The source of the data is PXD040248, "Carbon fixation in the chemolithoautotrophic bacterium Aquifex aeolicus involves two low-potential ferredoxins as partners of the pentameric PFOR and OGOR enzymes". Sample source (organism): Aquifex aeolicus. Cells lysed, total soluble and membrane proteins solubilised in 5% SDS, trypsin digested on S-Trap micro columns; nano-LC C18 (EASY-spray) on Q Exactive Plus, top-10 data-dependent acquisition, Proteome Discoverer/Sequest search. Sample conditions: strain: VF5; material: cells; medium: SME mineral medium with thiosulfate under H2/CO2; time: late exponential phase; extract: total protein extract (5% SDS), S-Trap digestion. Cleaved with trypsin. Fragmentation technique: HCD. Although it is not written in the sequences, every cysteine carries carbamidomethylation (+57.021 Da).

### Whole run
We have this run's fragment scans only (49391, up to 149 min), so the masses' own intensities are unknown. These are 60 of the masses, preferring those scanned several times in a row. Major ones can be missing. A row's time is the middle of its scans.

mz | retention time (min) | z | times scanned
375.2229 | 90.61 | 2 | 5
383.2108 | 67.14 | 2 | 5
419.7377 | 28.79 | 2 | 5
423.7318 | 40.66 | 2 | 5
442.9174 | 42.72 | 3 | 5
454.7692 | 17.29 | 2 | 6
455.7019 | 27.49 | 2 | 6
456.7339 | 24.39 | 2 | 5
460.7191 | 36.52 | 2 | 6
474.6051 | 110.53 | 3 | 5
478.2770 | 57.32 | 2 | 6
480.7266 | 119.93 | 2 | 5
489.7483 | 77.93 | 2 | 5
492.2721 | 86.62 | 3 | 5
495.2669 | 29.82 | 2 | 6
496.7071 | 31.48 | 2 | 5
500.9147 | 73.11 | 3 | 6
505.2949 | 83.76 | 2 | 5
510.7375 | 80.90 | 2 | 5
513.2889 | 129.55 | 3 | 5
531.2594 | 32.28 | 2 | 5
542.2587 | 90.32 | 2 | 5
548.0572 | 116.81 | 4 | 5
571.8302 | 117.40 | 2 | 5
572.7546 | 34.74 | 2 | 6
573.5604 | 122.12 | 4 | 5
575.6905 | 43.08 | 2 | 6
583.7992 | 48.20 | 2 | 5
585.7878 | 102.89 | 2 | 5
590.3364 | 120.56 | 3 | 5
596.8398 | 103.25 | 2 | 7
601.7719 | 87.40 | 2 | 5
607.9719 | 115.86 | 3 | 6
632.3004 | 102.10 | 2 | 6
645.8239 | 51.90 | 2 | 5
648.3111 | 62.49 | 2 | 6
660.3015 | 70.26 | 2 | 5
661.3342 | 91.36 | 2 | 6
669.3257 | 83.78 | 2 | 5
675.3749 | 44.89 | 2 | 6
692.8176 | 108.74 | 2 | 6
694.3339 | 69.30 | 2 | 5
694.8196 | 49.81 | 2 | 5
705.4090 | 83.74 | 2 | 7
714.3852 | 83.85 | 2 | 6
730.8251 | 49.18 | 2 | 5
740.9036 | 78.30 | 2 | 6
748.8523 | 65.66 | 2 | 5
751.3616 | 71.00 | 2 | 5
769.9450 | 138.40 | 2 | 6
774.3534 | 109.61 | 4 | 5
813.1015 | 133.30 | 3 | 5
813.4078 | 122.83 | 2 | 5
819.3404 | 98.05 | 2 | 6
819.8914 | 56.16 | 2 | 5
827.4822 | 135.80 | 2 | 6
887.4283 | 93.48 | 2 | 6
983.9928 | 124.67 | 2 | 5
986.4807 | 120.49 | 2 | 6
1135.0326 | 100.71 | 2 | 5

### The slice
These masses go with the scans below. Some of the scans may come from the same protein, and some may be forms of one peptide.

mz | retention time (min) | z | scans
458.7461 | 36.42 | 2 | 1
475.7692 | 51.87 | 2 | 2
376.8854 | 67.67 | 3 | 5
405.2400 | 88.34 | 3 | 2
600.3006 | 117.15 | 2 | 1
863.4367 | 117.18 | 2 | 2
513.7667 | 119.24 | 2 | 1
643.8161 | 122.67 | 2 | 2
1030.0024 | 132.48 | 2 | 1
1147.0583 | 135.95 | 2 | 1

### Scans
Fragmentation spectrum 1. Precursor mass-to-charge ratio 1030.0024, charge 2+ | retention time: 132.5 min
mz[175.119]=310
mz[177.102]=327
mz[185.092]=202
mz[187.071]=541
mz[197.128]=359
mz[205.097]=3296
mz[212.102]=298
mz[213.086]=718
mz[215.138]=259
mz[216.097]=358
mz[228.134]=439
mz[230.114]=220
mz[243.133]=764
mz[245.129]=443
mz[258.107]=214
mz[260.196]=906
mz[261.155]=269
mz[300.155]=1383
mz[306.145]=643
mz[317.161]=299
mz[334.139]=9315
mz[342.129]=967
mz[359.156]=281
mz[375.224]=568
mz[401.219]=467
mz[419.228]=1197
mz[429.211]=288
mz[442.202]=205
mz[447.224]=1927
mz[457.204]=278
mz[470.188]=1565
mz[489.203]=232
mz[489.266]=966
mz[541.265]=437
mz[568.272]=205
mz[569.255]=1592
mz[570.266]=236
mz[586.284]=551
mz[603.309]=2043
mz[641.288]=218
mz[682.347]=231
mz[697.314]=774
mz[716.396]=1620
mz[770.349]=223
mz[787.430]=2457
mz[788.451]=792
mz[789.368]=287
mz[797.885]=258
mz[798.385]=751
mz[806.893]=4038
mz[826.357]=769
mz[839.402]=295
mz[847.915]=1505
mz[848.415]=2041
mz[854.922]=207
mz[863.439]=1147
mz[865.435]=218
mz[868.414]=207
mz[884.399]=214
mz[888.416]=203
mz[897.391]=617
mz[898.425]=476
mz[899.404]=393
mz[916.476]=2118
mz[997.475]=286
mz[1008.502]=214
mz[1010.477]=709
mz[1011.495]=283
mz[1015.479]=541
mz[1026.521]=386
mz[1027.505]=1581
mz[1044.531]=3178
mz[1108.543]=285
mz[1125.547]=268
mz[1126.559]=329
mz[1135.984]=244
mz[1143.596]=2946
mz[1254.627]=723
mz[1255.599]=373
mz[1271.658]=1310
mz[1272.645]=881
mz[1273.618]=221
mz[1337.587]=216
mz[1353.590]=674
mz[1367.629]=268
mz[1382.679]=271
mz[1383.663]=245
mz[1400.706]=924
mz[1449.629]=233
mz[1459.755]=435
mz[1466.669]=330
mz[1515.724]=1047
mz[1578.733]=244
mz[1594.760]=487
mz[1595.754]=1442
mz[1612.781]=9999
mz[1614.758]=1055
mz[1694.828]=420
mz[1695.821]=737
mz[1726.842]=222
Peak labels: 260.196 = y_2 +LK, 375.224 = y_3 +D, 489.266 = y_4 +N, 603.309 = y_5 +N, 716.396 = y_6 +L, 787.430 = y_7 +A, 916.476 = y_8 +E, 1044.531 = y_9 +Q, 1143.596 = y_10 +V, 1271.658 = y_11 +Q, 1400.706 = y_12 +E, 1515.724 = y_13 +D, 1612.781 = y_14 +P, 806.893 = y_14^2, 863.439 = y_15^2 +L, 205.097 = b_2 +FG, 334.139 = b_3 +E, 447.224 = b_4 +L, 1015.479 = b_9, 586.284 = y_5-17, 1026.521 = y_9-18, 1027.505 = y_9-17, 1254.627 = y_11-17, 1382.679 = y_12-18, 1383.663 = y_12-17, 1594.760 = y_14-18, 1595.754 = y_14-17, 797.885 = y_14-18^2, 798.385 = y_14-17^2, 854.922 = y_15-17^2, 429.211 = b_4-18, 641.288 = b_6-18, 177.102 = a_2, 306.145 = a_3, 419.228 = a_4, 185.092 = internal PD-28, 187.071 = internal GE, 213.086 = internal PD, 215.138 = internal EL-28, 228.134 = internal QV, 230.114 = internal EQ-28, 243.133 = internal EL, 258.107 = internal EQ, 300.155 = internal GEL, 342.129 = internal PDE, 457.204 = internal LNND, 470.188 = internal PDEQ, 569.255 = internal PDEQV, 697.314 = internal PDEQVQ
Likeliest peptide: FGELPDEQVQEALNNDLK
Est. probability: 99%
From: Uncharacterized protein aq_1850 (aq_1850, O67702)

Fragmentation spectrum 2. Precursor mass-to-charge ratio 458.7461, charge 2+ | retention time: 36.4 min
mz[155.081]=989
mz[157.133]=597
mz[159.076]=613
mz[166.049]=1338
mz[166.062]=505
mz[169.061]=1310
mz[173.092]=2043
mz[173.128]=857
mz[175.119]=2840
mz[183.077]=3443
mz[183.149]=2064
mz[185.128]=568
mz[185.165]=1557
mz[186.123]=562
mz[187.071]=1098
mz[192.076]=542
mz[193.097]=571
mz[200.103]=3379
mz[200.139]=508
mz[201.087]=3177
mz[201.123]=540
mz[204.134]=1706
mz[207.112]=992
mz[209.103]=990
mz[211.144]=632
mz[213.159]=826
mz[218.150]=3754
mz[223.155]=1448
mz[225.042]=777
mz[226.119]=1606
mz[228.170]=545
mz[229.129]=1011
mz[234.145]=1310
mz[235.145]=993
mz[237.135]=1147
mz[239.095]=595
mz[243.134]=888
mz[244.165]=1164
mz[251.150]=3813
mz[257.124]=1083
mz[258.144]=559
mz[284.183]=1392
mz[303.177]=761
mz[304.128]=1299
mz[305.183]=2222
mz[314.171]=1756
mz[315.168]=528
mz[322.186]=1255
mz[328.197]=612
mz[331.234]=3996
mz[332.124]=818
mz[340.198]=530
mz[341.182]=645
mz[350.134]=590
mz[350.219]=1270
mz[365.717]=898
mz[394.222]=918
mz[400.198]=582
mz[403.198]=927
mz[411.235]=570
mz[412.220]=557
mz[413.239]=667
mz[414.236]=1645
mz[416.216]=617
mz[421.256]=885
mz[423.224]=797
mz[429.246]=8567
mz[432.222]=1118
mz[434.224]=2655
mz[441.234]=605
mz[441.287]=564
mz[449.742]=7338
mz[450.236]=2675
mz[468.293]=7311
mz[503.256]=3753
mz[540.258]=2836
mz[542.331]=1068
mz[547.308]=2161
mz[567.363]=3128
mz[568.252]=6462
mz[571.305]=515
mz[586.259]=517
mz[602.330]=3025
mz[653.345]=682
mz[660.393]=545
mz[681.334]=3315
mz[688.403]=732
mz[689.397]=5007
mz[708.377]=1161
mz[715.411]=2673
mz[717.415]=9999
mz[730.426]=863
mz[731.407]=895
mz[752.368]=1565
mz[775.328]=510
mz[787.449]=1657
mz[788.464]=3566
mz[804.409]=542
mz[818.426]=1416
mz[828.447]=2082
Peak labels: 218.150 = y_2 +AK, 331.234 = y_3 +L, 468.293 = y_4 +H, 567.363 = y_5 +V, 284.183 = y_5^2, 730.426 = y_6 +Y, 365.717 = y_6^2, 787.449 = y_7 +G, 394.222 = y_7^2, 187.071 = b_2 +EG, 350.134 = b_3 +Y, 586.259 = b_5 +VH, 200.139 = y_2-18, 201.123 = y_2-17, 169.061 = b_2-18, 332.124 = b_3-18, 568.252 = b_5-18, 681.334 = b_6-18, 752.368 = b_7-18, 159.076 = a_2, 449.742 = precursor-18^2, 450.236 = precursor-17^2, 322.186 = internal HLA, 350.219 = internal VHL, 400.198 = internal YVH, 421.256 = internal VHLA
Likeliest peptide: EGYVHLAK
Est. probability: 99%
From: Uncharacterized protein aq_1850 (aq_1850, O67702)

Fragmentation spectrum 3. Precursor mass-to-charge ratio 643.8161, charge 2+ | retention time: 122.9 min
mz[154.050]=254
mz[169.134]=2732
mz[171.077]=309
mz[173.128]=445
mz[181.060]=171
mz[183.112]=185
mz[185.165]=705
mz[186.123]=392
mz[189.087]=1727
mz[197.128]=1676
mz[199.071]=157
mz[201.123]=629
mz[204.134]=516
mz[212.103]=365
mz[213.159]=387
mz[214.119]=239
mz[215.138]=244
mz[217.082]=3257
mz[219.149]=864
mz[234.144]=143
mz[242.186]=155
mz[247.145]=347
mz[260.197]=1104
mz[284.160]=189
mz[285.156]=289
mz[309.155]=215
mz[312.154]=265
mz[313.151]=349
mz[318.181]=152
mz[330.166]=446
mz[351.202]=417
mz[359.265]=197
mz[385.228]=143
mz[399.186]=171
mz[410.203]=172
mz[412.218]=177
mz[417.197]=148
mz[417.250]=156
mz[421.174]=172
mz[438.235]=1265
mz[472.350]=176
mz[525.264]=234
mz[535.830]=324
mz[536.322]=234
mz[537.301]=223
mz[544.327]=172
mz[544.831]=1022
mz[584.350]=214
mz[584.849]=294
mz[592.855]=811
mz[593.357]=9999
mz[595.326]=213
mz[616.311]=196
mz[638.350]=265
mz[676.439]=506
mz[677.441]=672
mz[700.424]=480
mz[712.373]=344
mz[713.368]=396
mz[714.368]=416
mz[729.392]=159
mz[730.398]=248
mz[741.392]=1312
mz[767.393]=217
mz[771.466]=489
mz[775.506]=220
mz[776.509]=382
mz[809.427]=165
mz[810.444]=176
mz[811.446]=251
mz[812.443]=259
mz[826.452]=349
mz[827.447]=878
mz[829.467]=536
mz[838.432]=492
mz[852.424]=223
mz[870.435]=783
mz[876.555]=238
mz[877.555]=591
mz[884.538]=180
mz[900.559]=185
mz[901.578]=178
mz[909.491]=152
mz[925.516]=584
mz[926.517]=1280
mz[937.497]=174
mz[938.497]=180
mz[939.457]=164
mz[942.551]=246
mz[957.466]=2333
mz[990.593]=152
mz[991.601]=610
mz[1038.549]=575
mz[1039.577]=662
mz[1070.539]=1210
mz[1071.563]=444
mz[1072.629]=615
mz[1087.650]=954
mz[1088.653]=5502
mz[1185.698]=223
Peak labels: 204.134 = y_2 +GK, 351.202 = y_3 +F, 438.235 = y_4 +S, 537.301 = y_5 +V, 741.392 = y_7 +FG, 870.435 = y_8 +E, 957.466 = y_9 +S, 217.082 = b_2 +SE, 330.166 = b_3 +L, 417.197 = b_4 +S, 186.123 = y_2-18, 852.424 = y_8-18, 939.457 = y_9-18, 199.071 = b_2-18, 312.154 = b_3-18, 399.186 = b_4-18, 189.087 = a_2, 421.174 = internal SEFG
Likeliest peptide: SELSEFGVSFGK
Est. probability: 99%
From: Uncharacterized protein aq_1850 (aq_1850, O67702)

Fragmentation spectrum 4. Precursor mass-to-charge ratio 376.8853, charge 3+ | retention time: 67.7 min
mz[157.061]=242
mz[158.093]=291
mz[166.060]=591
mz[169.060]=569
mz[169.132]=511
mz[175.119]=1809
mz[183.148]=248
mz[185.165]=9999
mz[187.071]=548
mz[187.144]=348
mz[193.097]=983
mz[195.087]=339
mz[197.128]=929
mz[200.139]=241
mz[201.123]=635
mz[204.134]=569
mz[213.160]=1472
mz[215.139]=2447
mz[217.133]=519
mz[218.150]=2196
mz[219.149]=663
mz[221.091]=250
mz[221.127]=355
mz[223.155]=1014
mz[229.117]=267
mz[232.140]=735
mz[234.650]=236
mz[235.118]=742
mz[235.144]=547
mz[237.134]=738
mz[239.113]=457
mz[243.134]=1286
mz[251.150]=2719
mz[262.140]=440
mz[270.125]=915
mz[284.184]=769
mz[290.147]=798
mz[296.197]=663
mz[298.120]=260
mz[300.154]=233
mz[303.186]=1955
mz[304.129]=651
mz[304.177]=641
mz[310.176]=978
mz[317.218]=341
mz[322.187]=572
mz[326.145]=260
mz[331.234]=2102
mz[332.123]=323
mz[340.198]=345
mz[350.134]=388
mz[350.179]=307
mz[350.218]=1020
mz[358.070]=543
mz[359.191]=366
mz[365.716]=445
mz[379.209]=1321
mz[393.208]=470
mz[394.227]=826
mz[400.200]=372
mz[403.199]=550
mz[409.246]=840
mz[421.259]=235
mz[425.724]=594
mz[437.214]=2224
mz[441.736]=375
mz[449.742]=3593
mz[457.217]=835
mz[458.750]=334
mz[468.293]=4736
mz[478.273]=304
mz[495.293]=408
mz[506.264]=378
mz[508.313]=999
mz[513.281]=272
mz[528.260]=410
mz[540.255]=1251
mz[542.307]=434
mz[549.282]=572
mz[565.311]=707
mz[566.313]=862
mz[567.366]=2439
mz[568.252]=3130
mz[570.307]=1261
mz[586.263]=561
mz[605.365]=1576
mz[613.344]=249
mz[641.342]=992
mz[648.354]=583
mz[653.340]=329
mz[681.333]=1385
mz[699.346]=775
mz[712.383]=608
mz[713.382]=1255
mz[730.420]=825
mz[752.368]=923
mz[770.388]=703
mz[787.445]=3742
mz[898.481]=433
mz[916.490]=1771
Against scan 2, the neutral mass is about 212.16 Da heavier. Shared peaks include that scan's y_3, y_4, y_5, y_5^2, y_6, y_6^2, y_7 and y_7^2.
Peak labels: 218.150 = y_2 +AK, 331.234 = y_3 +L, 468.293 = y_4 +H, 234.650 = y_4^2, 567.366 = y_5 +V, 284.184 = y_5^2, 730.420 = y_6 +Y, 365.716 = y_6^2, 787.445 = y_7 +G, 394.227 = y_7^2, 916.490 = y_8 +E, 458.750 = y_8^2, 213.160 = b_2 +VI, 200.139 = y_2-18, 201.123 = y_2-17, 898.481 = y_8-18, 449.742 = y_8-18^2, 185.165 = a_2, 300.154 = internal IEG, 322.187 = internal HLA, 332.123 = internal EGY-18, 350.134 = internal EGY, 350.218 = internal VHL, 400.200 = internal YVH, 421.259 = internal VHLA, 457.217 = internal GYVH, 513.281 = internal YVHL
Likeliest peptide: VIEGYVHLAK
Est. probability: 99%
From: Uncharacterized protein aq_1850 (aq_1850, O67702)

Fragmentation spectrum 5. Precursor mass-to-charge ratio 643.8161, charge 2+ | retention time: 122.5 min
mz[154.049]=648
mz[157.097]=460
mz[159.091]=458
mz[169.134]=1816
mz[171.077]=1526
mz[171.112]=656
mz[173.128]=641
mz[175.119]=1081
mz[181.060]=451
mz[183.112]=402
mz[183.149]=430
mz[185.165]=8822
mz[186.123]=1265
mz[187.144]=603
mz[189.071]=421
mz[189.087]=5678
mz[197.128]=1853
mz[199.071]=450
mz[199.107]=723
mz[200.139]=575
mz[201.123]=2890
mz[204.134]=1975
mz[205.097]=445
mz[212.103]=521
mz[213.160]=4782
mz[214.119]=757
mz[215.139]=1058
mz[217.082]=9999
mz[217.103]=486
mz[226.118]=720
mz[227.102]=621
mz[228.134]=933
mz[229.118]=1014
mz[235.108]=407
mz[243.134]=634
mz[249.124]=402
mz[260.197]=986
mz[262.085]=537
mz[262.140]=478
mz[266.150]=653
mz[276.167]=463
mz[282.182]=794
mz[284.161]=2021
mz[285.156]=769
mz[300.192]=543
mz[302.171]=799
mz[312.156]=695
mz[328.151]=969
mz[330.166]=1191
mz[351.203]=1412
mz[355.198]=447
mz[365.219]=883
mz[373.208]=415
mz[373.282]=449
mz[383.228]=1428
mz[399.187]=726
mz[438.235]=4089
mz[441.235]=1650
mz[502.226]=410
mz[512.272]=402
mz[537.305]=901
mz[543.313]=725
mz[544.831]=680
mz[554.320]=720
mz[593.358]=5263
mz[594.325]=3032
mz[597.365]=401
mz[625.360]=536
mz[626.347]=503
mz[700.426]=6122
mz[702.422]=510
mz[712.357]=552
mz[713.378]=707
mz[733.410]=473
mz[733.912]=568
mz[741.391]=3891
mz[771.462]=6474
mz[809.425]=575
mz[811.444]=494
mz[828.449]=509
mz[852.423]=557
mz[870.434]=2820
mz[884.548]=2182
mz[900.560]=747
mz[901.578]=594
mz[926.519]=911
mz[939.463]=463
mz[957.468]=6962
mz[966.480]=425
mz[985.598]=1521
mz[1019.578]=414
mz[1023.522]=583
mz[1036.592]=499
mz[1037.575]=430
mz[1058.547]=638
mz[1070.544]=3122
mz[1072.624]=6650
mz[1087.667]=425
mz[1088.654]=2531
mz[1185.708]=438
Same precursor as scan 3 and at about the same time. Recurring here: scan 3's b_3, y_2, y_3, y_4, y_5, y_7, y_8 and y_9.
Peak labels: 204.134 = y_2 +GK, 351.203 = y_3 +F, 438.235 = y_4 +S, 537.305 = y_5 +V, 594.325 = y_6 +G, 741.391 = y_7 +F, 870.434 = y_8 +E, 957.468 = y_9 +S, 1070.544 = y_10 +L, 217.082 = b_2 +SE, 330.166 = b_3 +L, 186.123 = y_2-18, 852.423 = y_8-18, 939.463 = y_9-18, 199.071 = b_2-18, 312.156 = b_3-18, 399.187 = b_4-18, 189.087 = a_2, 302.171 = a_3
Likeliest peptide: SELSEFGVSFGK
Est. probability: 99%
From: Uncharacterized protein aq_1850 (aq_1850, O67702)

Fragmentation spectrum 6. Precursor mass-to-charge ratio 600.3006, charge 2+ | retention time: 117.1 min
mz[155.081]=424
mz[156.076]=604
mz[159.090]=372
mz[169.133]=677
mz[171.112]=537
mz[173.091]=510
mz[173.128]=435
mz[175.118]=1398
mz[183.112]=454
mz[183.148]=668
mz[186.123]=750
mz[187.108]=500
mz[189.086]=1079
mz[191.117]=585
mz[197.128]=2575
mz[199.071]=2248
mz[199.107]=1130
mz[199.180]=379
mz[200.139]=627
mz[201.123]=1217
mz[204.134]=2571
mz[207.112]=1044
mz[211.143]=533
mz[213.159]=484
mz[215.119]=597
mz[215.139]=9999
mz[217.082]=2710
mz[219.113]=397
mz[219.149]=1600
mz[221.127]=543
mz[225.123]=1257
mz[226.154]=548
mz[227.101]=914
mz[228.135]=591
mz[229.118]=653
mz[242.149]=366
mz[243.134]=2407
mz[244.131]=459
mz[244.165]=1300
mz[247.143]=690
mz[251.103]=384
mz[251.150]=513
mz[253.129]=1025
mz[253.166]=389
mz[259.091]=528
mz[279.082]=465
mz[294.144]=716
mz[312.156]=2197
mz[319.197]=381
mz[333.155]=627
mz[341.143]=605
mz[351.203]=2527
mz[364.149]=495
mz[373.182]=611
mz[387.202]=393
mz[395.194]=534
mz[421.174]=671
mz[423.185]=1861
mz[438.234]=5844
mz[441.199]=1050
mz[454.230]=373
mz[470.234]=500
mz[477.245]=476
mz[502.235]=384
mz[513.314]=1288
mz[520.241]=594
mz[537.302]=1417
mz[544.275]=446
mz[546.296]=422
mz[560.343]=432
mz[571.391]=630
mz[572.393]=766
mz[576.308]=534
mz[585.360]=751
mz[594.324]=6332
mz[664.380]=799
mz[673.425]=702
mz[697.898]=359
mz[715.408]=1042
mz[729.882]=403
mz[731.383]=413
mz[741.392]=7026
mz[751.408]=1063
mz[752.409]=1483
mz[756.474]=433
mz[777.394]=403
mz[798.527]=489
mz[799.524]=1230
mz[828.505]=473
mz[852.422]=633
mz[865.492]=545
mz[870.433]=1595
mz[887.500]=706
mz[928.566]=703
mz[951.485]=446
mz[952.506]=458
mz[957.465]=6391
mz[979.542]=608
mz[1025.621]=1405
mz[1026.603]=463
Compared with scan 3, the neutral mass is about 87.03 Da lighter. Shared peaks include that scan's y_2, y_3, y_4, y_5, y_7, y_8 and y_9. Shifted by that mass: that scan's b_3 to 243.134 (b_2 here).
Peak labels: 204.134 = y_2 +GK, 351.203 = y_3 +F, 438.234 = y_4 +S, 537.302 = y_5 +V, 594.324 = y_6 +G, 741.392 = y_7 +F, 870.433 = y_8 +E, 957.465 = y_9 +S, 243.134 = b_2 +EL, 186.123 = y_2-18, 187.108 = y_2-17, 576.308 = y_6-18, 852.422 = y_8-18, 470.234 = y_9-18^2, 225.123 = b_2-18, 312.156 = b_3-18, 441.199 = b_4-18, 215.139 = a_2, 173.128 = internal LS-28, 183.112 = internal LS-18, 189.086 = internal SE-28, 199.071 = internal SE-18, 201.123 = internal LS, 217.082 = internal SE, 244.131 = internal GVS, 364.149 = internal SEF, 421.174 = internal SEFG
Likeliest peptide: ELSEFGVSFGK
Est. probability: 99%
From: Uncharacterized protein aq_1850 (aq_1850, O67702)

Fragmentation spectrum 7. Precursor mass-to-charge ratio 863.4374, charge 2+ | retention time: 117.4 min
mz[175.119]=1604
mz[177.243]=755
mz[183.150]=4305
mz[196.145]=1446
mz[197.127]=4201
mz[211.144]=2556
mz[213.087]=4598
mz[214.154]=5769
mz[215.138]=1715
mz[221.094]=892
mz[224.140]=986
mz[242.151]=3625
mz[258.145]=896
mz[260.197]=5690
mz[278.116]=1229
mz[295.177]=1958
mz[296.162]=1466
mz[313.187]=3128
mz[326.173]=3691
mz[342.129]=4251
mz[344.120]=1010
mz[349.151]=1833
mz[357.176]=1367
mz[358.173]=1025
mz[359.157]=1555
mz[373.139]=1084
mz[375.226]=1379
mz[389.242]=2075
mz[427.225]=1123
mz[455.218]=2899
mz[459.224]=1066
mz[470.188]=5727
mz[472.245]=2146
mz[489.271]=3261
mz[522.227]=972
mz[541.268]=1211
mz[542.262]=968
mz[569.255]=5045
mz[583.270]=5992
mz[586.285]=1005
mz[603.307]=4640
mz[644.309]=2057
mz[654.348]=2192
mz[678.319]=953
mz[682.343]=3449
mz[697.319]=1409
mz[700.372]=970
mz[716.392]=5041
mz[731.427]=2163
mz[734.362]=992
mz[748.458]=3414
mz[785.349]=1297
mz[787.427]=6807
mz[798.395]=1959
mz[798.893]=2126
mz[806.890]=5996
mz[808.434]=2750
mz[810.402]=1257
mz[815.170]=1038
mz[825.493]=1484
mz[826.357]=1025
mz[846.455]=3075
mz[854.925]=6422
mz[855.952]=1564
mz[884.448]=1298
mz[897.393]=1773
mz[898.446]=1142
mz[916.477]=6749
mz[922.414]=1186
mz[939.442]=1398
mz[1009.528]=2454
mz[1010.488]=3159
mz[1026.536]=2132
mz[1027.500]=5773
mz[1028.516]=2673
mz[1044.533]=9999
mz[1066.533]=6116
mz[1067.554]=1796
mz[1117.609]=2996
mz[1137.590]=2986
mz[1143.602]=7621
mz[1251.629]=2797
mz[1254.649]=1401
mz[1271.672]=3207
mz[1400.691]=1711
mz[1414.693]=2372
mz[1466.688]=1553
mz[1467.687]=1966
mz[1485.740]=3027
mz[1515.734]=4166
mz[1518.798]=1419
Compared with scan 1, this peptide measures about 333.13 Da lighter. Recurring here: scan 1's y_7, y_8, y_9, y_10, y_11, y_12, y_13 and y_14^2. Shifted by that mass: that scan's b_9 to 682.343 (b_6 here).
Peak labels: 260.197 = y_2 +LK, 375.226 = y_3 +D, 489.271 = y_4 +N, 603.307 = y_5 +N, 716.392 = y_6 +L, 787.427 = y_7 +A, 916.477 = y_8 +E, 1044.533 = y_9 +Q, 1143.602 = y_10 +V, 1271.672 = y_11 +Q, 1400.691 = y_12 +E, 1515.734 = y_13 +D, 806.890 = y_14^2 +P, 211.144 = b_2 +LP, 326.173 = b_3 +D, 455.218 = b_4 +E, 583.270 = b_5 +Q, 682.343 = b_6 +V, 810.402 = b_7 +Q, 939.442 = b_8 +E, 1010.488 = b_9 +A, 1466.688 = b_13, 472.245 = y_4-17, 586.285 = y_5-17, 898.446 = y_8-18, 1026.536 = y_9-18, 1027.500 = y_9-17, 1254.649 = y_11-17, 798.395 = y_14-17^2, 922.414 = b_8-17, 183.150 = a_2, 654.348 = a_6, 854.925 = precursor-17^2, 213.087 = internal PD, 342.129 = internal PDE, 344.120 = internal NND, 357.176 = internal EQV, 373.139 = internal DEQ, 470.188 = internal PDEQ, 569.255 = internal PDEQV, 697.319 = internal PDEQVQ, 798.893 = y_14-17^2 M+1, 1467.687 = b_13 M+1
Likeliest peptide: LPDEQVQEALNNDLK
Est. probability: 99%
From: Uncharacterized protein aq_1850 (aq_1850, O67702)

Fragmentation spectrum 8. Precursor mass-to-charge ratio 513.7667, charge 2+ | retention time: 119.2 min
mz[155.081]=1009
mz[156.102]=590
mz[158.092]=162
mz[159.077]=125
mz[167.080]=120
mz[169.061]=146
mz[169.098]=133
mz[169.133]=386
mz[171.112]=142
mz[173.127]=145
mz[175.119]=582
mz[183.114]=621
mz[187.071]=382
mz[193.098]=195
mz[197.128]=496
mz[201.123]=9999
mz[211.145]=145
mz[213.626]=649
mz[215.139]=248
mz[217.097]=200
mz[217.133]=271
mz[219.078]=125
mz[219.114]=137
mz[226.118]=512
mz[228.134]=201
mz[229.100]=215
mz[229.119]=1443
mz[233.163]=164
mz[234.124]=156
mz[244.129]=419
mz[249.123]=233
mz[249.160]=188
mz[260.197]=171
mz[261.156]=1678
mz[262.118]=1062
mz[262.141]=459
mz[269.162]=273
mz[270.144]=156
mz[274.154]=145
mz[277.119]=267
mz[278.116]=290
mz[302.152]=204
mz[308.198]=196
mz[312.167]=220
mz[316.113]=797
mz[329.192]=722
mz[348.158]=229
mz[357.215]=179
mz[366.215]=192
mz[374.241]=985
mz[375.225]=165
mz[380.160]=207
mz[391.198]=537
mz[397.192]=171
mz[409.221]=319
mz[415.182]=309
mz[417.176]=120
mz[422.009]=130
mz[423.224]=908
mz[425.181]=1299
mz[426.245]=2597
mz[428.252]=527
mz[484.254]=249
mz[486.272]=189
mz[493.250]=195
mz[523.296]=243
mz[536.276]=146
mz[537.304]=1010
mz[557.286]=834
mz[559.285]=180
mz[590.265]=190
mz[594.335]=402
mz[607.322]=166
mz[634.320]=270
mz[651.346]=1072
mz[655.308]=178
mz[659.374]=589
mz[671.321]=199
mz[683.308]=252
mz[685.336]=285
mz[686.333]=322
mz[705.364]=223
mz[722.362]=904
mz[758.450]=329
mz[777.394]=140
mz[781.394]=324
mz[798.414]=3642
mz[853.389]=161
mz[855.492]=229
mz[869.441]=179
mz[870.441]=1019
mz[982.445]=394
Peak labels: 261.156 = y_2 +NK, 374.241 = y_3 +L, 537.304 = y_4 +Y, 651.346 = y_5 +N, 798.414 = y_6 +F, 229.119 = b_2 +DI, 244.129 = y_2-17, 357.215 = y_3-17, 634.320 = y_5-17, 781.394 = y_6-17, 391.198 = y_6-17^2, 201.123 = a_2, 228.134 = internal LN, 234.124 = internal FN-28, 262.118 = internal FN, 278.116 = internal NY, 425.181 = internal FNY
Likeliest peptide: DIFNYLNK
Est. probability: 99%
From: Uncharacterized protein aq_1850 (aq_1850, O67702)

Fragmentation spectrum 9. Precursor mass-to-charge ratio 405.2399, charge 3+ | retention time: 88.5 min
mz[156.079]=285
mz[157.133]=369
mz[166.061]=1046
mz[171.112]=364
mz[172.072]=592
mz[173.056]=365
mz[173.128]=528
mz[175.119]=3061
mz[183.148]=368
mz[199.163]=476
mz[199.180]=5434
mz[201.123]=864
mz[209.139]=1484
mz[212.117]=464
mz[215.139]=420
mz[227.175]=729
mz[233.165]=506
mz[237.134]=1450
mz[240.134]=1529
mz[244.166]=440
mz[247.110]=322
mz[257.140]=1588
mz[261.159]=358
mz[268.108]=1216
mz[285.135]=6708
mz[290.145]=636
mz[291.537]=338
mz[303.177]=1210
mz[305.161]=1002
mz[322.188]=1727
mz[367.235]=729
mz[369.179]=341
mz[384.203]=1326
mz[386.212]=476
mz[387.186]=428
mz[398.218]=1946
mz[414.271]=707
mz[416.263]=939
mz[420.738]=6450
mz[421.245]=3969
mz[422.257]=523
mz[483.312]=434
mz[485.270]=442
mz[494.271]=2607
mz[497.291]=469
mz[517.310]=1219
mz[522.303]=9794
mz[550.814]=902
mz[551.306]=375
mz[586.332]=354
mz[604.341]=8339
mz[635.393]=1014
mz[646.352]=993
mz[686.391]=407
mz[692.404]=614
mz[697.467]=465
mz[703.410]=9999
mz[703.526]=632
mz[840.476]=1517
Peak labels: 175.119 = y_1 +R, 303.177 = y_2 +Q, 416.263 = y_3 +L, 517.310 = y_4 +T, 604.341 = y_5 +S, 703.410 = y_6 +V, 840.476 = y_7 +H, 420.738 = y_7^2, 494.271 = y_8^2 +F, 550.814 = y_9^2 +I, 227.175 = b_2 +LI, 586.332 = y_5-18, 485.270 = y_8-18^2, 199.180 = a_2, 209.139 = internal HV-28, 215.139 = internal TL, 233.165 = internal IF-28, 237.134 = internal HV, 257.140 = internal FH-28, 261.159 = internal IF, 285.135 = internal FH, 384.203 = internal FHV, 398.218 = internal IFH
Likeliest peptide: LIFHVSTLQR
Est. probability: 99%
From: Uncharacterized protein aq_1850 (aq_1850, O67702)

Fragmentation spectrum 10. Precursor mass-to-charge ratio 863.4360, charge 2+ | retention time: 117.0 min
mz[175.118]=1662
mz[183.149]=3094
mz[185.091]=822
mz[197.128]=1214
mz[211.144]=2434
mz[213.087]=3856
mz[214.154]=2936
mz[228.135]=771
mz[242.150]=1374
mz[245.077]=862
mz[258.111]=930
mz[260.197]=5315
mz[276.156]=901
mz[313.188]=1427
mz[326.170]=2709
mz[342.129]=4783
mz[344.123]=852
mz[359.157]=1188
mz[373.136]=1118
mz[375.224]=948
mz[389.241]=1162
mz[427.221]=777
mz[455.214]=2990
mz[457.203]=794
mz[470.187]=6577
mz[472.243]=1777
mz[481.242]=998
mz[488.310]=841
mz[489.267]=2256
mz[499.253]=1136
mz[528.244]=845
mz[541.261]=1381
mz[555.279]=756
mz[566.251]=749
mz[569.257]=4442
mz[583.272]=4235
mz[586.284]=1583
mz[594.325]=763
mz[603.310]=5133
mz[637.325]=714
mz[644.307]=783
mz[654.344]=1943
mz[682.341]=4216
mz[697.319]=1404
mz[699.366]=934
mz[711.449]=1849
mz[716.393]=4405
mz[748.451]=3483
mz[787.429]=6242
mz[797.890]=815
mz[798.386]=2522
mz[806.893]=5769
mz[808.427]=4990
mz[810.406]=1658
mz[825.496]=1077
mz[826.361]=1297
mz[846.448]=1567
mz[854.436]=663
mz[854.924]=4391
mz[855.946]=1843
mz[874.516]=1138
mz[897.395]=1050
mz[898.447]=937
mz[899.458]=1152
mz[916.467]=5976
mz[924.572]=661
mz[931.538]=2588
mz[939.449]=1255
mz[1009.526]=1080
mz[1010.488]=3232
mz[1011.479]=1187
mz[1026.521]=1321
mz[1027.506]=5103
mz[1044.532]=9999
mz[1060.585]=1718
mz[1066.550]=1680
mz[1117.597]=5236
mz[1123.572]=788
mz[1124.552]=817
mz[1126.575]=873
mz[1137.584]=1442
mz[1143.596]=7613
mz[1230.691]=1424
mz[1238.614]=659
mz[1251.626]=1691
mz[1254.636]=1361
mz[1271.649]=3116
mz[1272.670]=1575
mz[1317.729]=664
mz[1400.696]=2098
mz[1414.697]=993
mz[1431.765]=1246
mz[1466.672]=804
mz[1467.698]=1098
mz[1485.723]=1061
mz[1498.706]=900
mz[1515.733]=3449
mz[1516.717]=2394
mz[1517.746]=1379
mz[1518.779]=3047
The same precursor as scan 7 and at about the same time. Recurring here: that scan's y_7, y_8, y_9, y_10, y_11, y_12, y_13 and y_14^2.
Peak labels: 260.197 = y_2 +LK, 375.224 = y_3 +D, 489.267 = y_4 +N, 603.310 = y_5 +N, 716.393 = y_6 +L, 787.429 = y_7 +A, 916.467 = y_8 +E, 1044.532 = y_9 +Q, 1143.596 = y_10 +V, 1271.649 = y_11 +Q, 1400.696 = y_12 +E, 1515.733 = y_13 +D, 806.893 = y_14^2 +P, 211.144 = b_2 +LP, 326.170 = b_3 +D, 455.214 = b_4 +E, 583.272 = b_5 +Q, 682.341 = b_6 +V, 810.406 = b_7 +Q, 939.449 = b_8 +E, 1010.488 = b_9 +A, 1123.572 = b_10 +L, 1466.672 = b_13 +NND, 472.243 = y_4-17, 586.284 = y_5-17, 699.366 = y_6-17, 899.458 = y_8-17, 1026.521 = y_9-18, 1027.506 = y_9-17, 1126.575 = y_10-17, 1254.636 = y_11-17, 1498.706 = y_13-17, 797.890 = y_14-18^2, 798.386 = y_14-17^2, 566.251 = b_5-17, 183.149 = a_2, 427.221 = a_4, 555.279 = a_5, 654.344 = a_6, 854.436 = precursor-18^2, 854.924 = precursor-17^2, 185.091 = internal PD-28, 213.087 = internal PD, 228.135 = internal QV, 245.077 = internal DE, 258.111 = internal EQ, 342.129 = internal PDE, 344.123 = internal NND, 373.136 = internal DEQ, 457.203 = internal LNND, 470.187 = internal PDEQ, 569.257 = internal PDEQV, 697.319 = internal PDEQVQ
Likeliest peptide: LPDEQVQEALNNDLK
Est. probability: 99%
From: Uncharacterized protein aq_1850 (aq_1850, O67702)

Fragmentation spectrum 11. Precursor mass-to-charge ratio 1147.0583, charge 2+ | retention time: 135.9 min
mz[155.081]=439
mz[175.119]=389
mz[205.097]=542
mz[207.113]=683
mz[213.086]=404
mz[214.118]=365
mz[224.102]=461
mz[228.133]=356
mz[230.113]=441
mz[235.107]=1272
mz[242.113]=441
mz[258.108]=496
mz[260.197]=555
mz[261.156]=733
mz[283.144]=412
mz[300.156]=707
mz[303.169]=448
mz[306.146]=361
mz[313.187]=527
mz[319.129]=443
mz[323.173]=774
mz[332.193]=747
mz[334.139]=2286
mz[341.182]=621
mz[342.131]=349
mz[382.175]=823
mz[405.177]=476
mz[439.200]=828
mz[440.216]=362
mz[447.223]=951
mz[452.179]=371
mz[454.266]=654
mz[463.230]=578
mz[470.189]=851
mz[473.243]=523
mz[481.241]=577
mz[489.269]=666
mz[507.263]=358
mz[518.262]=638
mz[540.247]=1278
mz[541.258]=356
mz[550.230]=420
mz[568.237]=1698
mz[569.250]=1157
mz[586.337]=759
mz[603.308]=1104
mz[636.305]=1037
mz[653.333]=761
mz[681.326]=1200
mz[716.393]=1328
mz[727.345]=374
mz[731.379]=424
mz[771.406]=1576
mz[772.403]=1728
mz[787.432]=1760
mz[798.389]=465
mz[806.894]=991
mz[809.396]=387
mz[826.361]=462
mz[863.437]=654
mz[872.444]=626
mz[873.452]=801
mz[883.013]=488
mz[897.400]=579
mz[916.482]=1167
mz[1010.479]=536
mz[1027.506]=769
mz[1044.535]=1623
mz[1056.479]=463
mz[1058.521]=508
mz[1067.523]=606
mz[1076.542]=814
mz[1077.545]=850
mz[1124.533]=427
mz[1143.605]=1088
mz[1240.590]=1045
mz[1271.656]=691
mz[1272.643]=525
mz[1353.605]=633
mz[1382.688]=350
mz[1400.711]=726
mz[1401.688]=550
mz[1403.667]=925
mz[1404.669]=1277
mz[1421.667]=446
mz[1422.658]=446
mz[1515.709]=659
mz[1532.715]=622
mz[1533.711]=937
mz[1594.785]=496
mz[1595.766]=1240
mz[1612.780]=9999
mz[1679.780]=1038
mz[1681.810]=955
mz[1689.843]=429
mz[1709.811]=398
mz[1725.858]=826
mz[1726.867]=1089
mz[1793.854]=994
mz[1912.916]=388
Against scan 1, this peptide measures about 234.11 Da heavier. The peaks in common include that scan's y_9, y_10, y_11, y_12, y_13, y_14, y_14^2 and y_15^2. Moved by the same mass: scan 1's b_2 to 439.200 (b_4 here), b_3 to 568.237 (b_5 here), b_4 to 681.326 (b_6 here).
Peak labels: 260.197 = y_2 +LK, 489.269 = y_4 +ND, 603.308 = y_5 +N, 716.393 = y_6 +L, 787.432 = y_7 +A, 916.482 = y_8 +E, 1044.535 = y_9 +Q, 1143.605 = y_10 +V, 1271.656 = y_11 +Q, 1400.711 = y_12 +E, 1515.709 = y_13 +D, 1612.780 = y_14 +P, 806.894 = y_14^2, 1725.858 = y_15 +L, 863.437 = y_15^2, 235.107 = b_2 +AY, 382.175 = b_3 +F, 439.200 = b_4 +G, 568.237 = b_5 +E, 681.326 = b_6 +L, 1027.506 = y_9-17, 1382.688 = y_12-18, 1594.785 = y_14-18, 1595.766 = y_14-17, 798.389 = y_14-17^2, 550.230 = b_5-18, 207.113 = a_2, 540.247 = a_5, 653.333 = a_6, 205.097 = internal FG, 213.086 = internal PD, 228.133 = internal QV, 230.113 = internal EQ-28, 258.108 = internal EQ, 300.156 = internal GEL, 334.139 = internal FGE, 342.131 = internal PDE, 447.223 = internal FGEL, 470.189 = internal PDEQ, 1726.867 = y_15 M+1
Likeliest peptide: AYFGELPDEQVQEALNNDLK
Est. probability: 99%
From: Uncharacterized protein aq_1850 (aq_1850, O67702)

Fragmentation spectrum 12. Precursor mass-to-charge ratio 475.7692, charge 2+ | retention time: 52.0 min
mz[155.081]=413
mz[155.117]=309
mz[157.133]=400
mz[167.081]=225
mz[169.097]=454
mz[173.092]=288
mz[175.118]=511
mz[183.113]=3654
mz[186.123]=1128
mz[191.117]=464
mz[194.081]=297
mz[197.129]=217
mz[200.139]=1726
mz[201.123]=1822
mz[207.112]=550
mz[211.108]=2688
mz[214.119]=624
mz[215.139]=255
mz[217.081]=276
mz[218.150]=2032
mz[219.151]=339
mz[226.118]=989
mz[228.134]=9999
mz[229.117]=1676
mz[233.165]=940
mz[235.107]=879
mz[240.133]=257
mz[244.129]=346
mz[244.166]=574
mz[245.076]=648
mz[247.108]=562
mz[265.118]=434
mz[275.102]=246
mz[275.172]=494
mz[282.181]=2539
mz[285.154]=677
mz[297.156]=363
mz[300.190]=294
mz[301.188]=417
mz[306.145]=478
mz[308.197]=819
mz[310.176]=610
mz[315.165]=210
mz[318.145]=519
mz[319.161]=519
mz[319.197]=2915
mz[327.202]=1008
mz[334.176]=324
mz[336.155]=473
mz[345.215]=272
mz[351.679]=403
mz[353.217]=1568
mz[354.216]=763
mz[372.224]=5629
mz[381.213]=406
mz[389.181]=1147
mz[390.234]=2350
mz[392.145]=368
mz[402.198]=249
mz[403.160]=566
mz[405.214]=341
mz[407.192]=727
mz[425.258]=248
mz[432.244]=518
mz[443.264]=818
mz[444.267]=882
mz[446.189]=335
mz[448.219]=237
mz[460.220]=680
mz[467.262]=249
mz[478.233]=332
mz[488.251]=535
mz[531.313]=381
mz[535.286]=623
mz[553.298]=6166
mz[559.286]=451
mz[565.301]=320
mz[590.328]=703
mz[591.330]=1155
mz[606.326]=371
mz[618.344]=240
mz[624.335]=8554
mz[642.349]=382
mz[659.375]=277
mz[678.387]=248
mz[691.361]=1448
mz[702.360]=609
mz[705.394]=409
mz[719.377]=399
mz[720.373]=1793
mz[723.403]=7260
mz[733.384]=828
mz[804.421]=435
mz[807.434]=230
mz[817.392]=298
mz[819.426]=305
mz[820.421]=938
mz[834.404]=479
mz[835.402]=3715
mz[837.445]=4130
Peak labels: 218.150 = y_2 +AK, 319.197 = y_3 +T, 390.234 = y_4 +A, 553.298 = y_5 +Y, 624.335 = y_6 +A, 723.403 = y_7 +V, 837.445 = y_8 +N, 228.134 = b_2 +LN, 327.202 = b_3 +V, 733.384 = b_7, 804.421 = b_8 +A, 201.123 = y_2-17, 301.188 = y_3-18, 372.224 = y_4-18, 535.286 = y_5-18, 606.326 = y_6-18, 705.394 = y_7-18, 820.421 = y_8-17, 211.108 = b_2-17, 310.176 = b_3-17, 381.213 = b_4-17, 200.139 = a_2, 155.081 = internal AT-18, 173.092 = internal AT, 186.123 = internal NV-28, 207.112 = internal AY-28, 214.119 = internal NV, 226.118 = internal ATA-18, 235.107 = internal AY, 244.129 = internal ATA, 285.154 = internal NVA, 306.145 = internal AYA, 318.145 = internal YAT-18, 334.176 = internal VAY, 336.155 = internal YAT, 405.214 = internal VAYA, 407.192 = internal AYAT, 448.219 = internal NVAY, 219.151 = y_2 M+1
Likeliest peptide: LNVAYATAK
Est. probability: 99%
From: Uncharacterized protein aq_1850 (aq_1850, O67702)
Another precursor seems to contribute: IDEFAPGAK, 2+, precursor 474.25. Ions: 229.117 = b_2, 275.172 = y_3, 443.264 = y_5, 590.328 = y_6, 834.404 = y_8

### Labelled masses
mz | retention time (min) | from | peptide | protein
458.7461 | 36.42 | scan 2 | EGYVHLAK | aq_1850
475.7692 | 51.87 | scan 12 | LNVAYATAK | aq_1850
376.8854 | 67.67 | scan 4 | VIEGYVHLAK | aq_1850
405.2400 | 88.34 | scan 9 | LIFHVSTLQR | aq_1850
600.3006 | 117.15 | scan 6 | ELSEFGVSFGK | aq_1850
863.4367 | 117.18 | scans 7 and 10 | LPDEQVQEALNNDLK | aq_1850
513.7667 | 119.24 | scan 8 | DIFNYLNK | aq_1850
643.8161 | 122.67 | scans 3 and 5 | SELSEFGVSFGK | aq_1850
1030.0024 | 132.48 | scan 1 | FGELPDEQVQEALNNDLK | aq_1850
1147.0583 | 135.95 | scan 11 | AYFGELPDEQVQEALNNDLK | aq_1850

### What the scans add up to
- Scans 1, 2, 3, 4, 5, 6, 7, 8, 9, 10, 11 and 12: 10 peptides of Uncharacterized protein aq_1850 (aq_1850, O67702). These scans cover residues 35-43, 106-125, 136-145, 156-163, 172-181 and 183-194 of its 210 residues.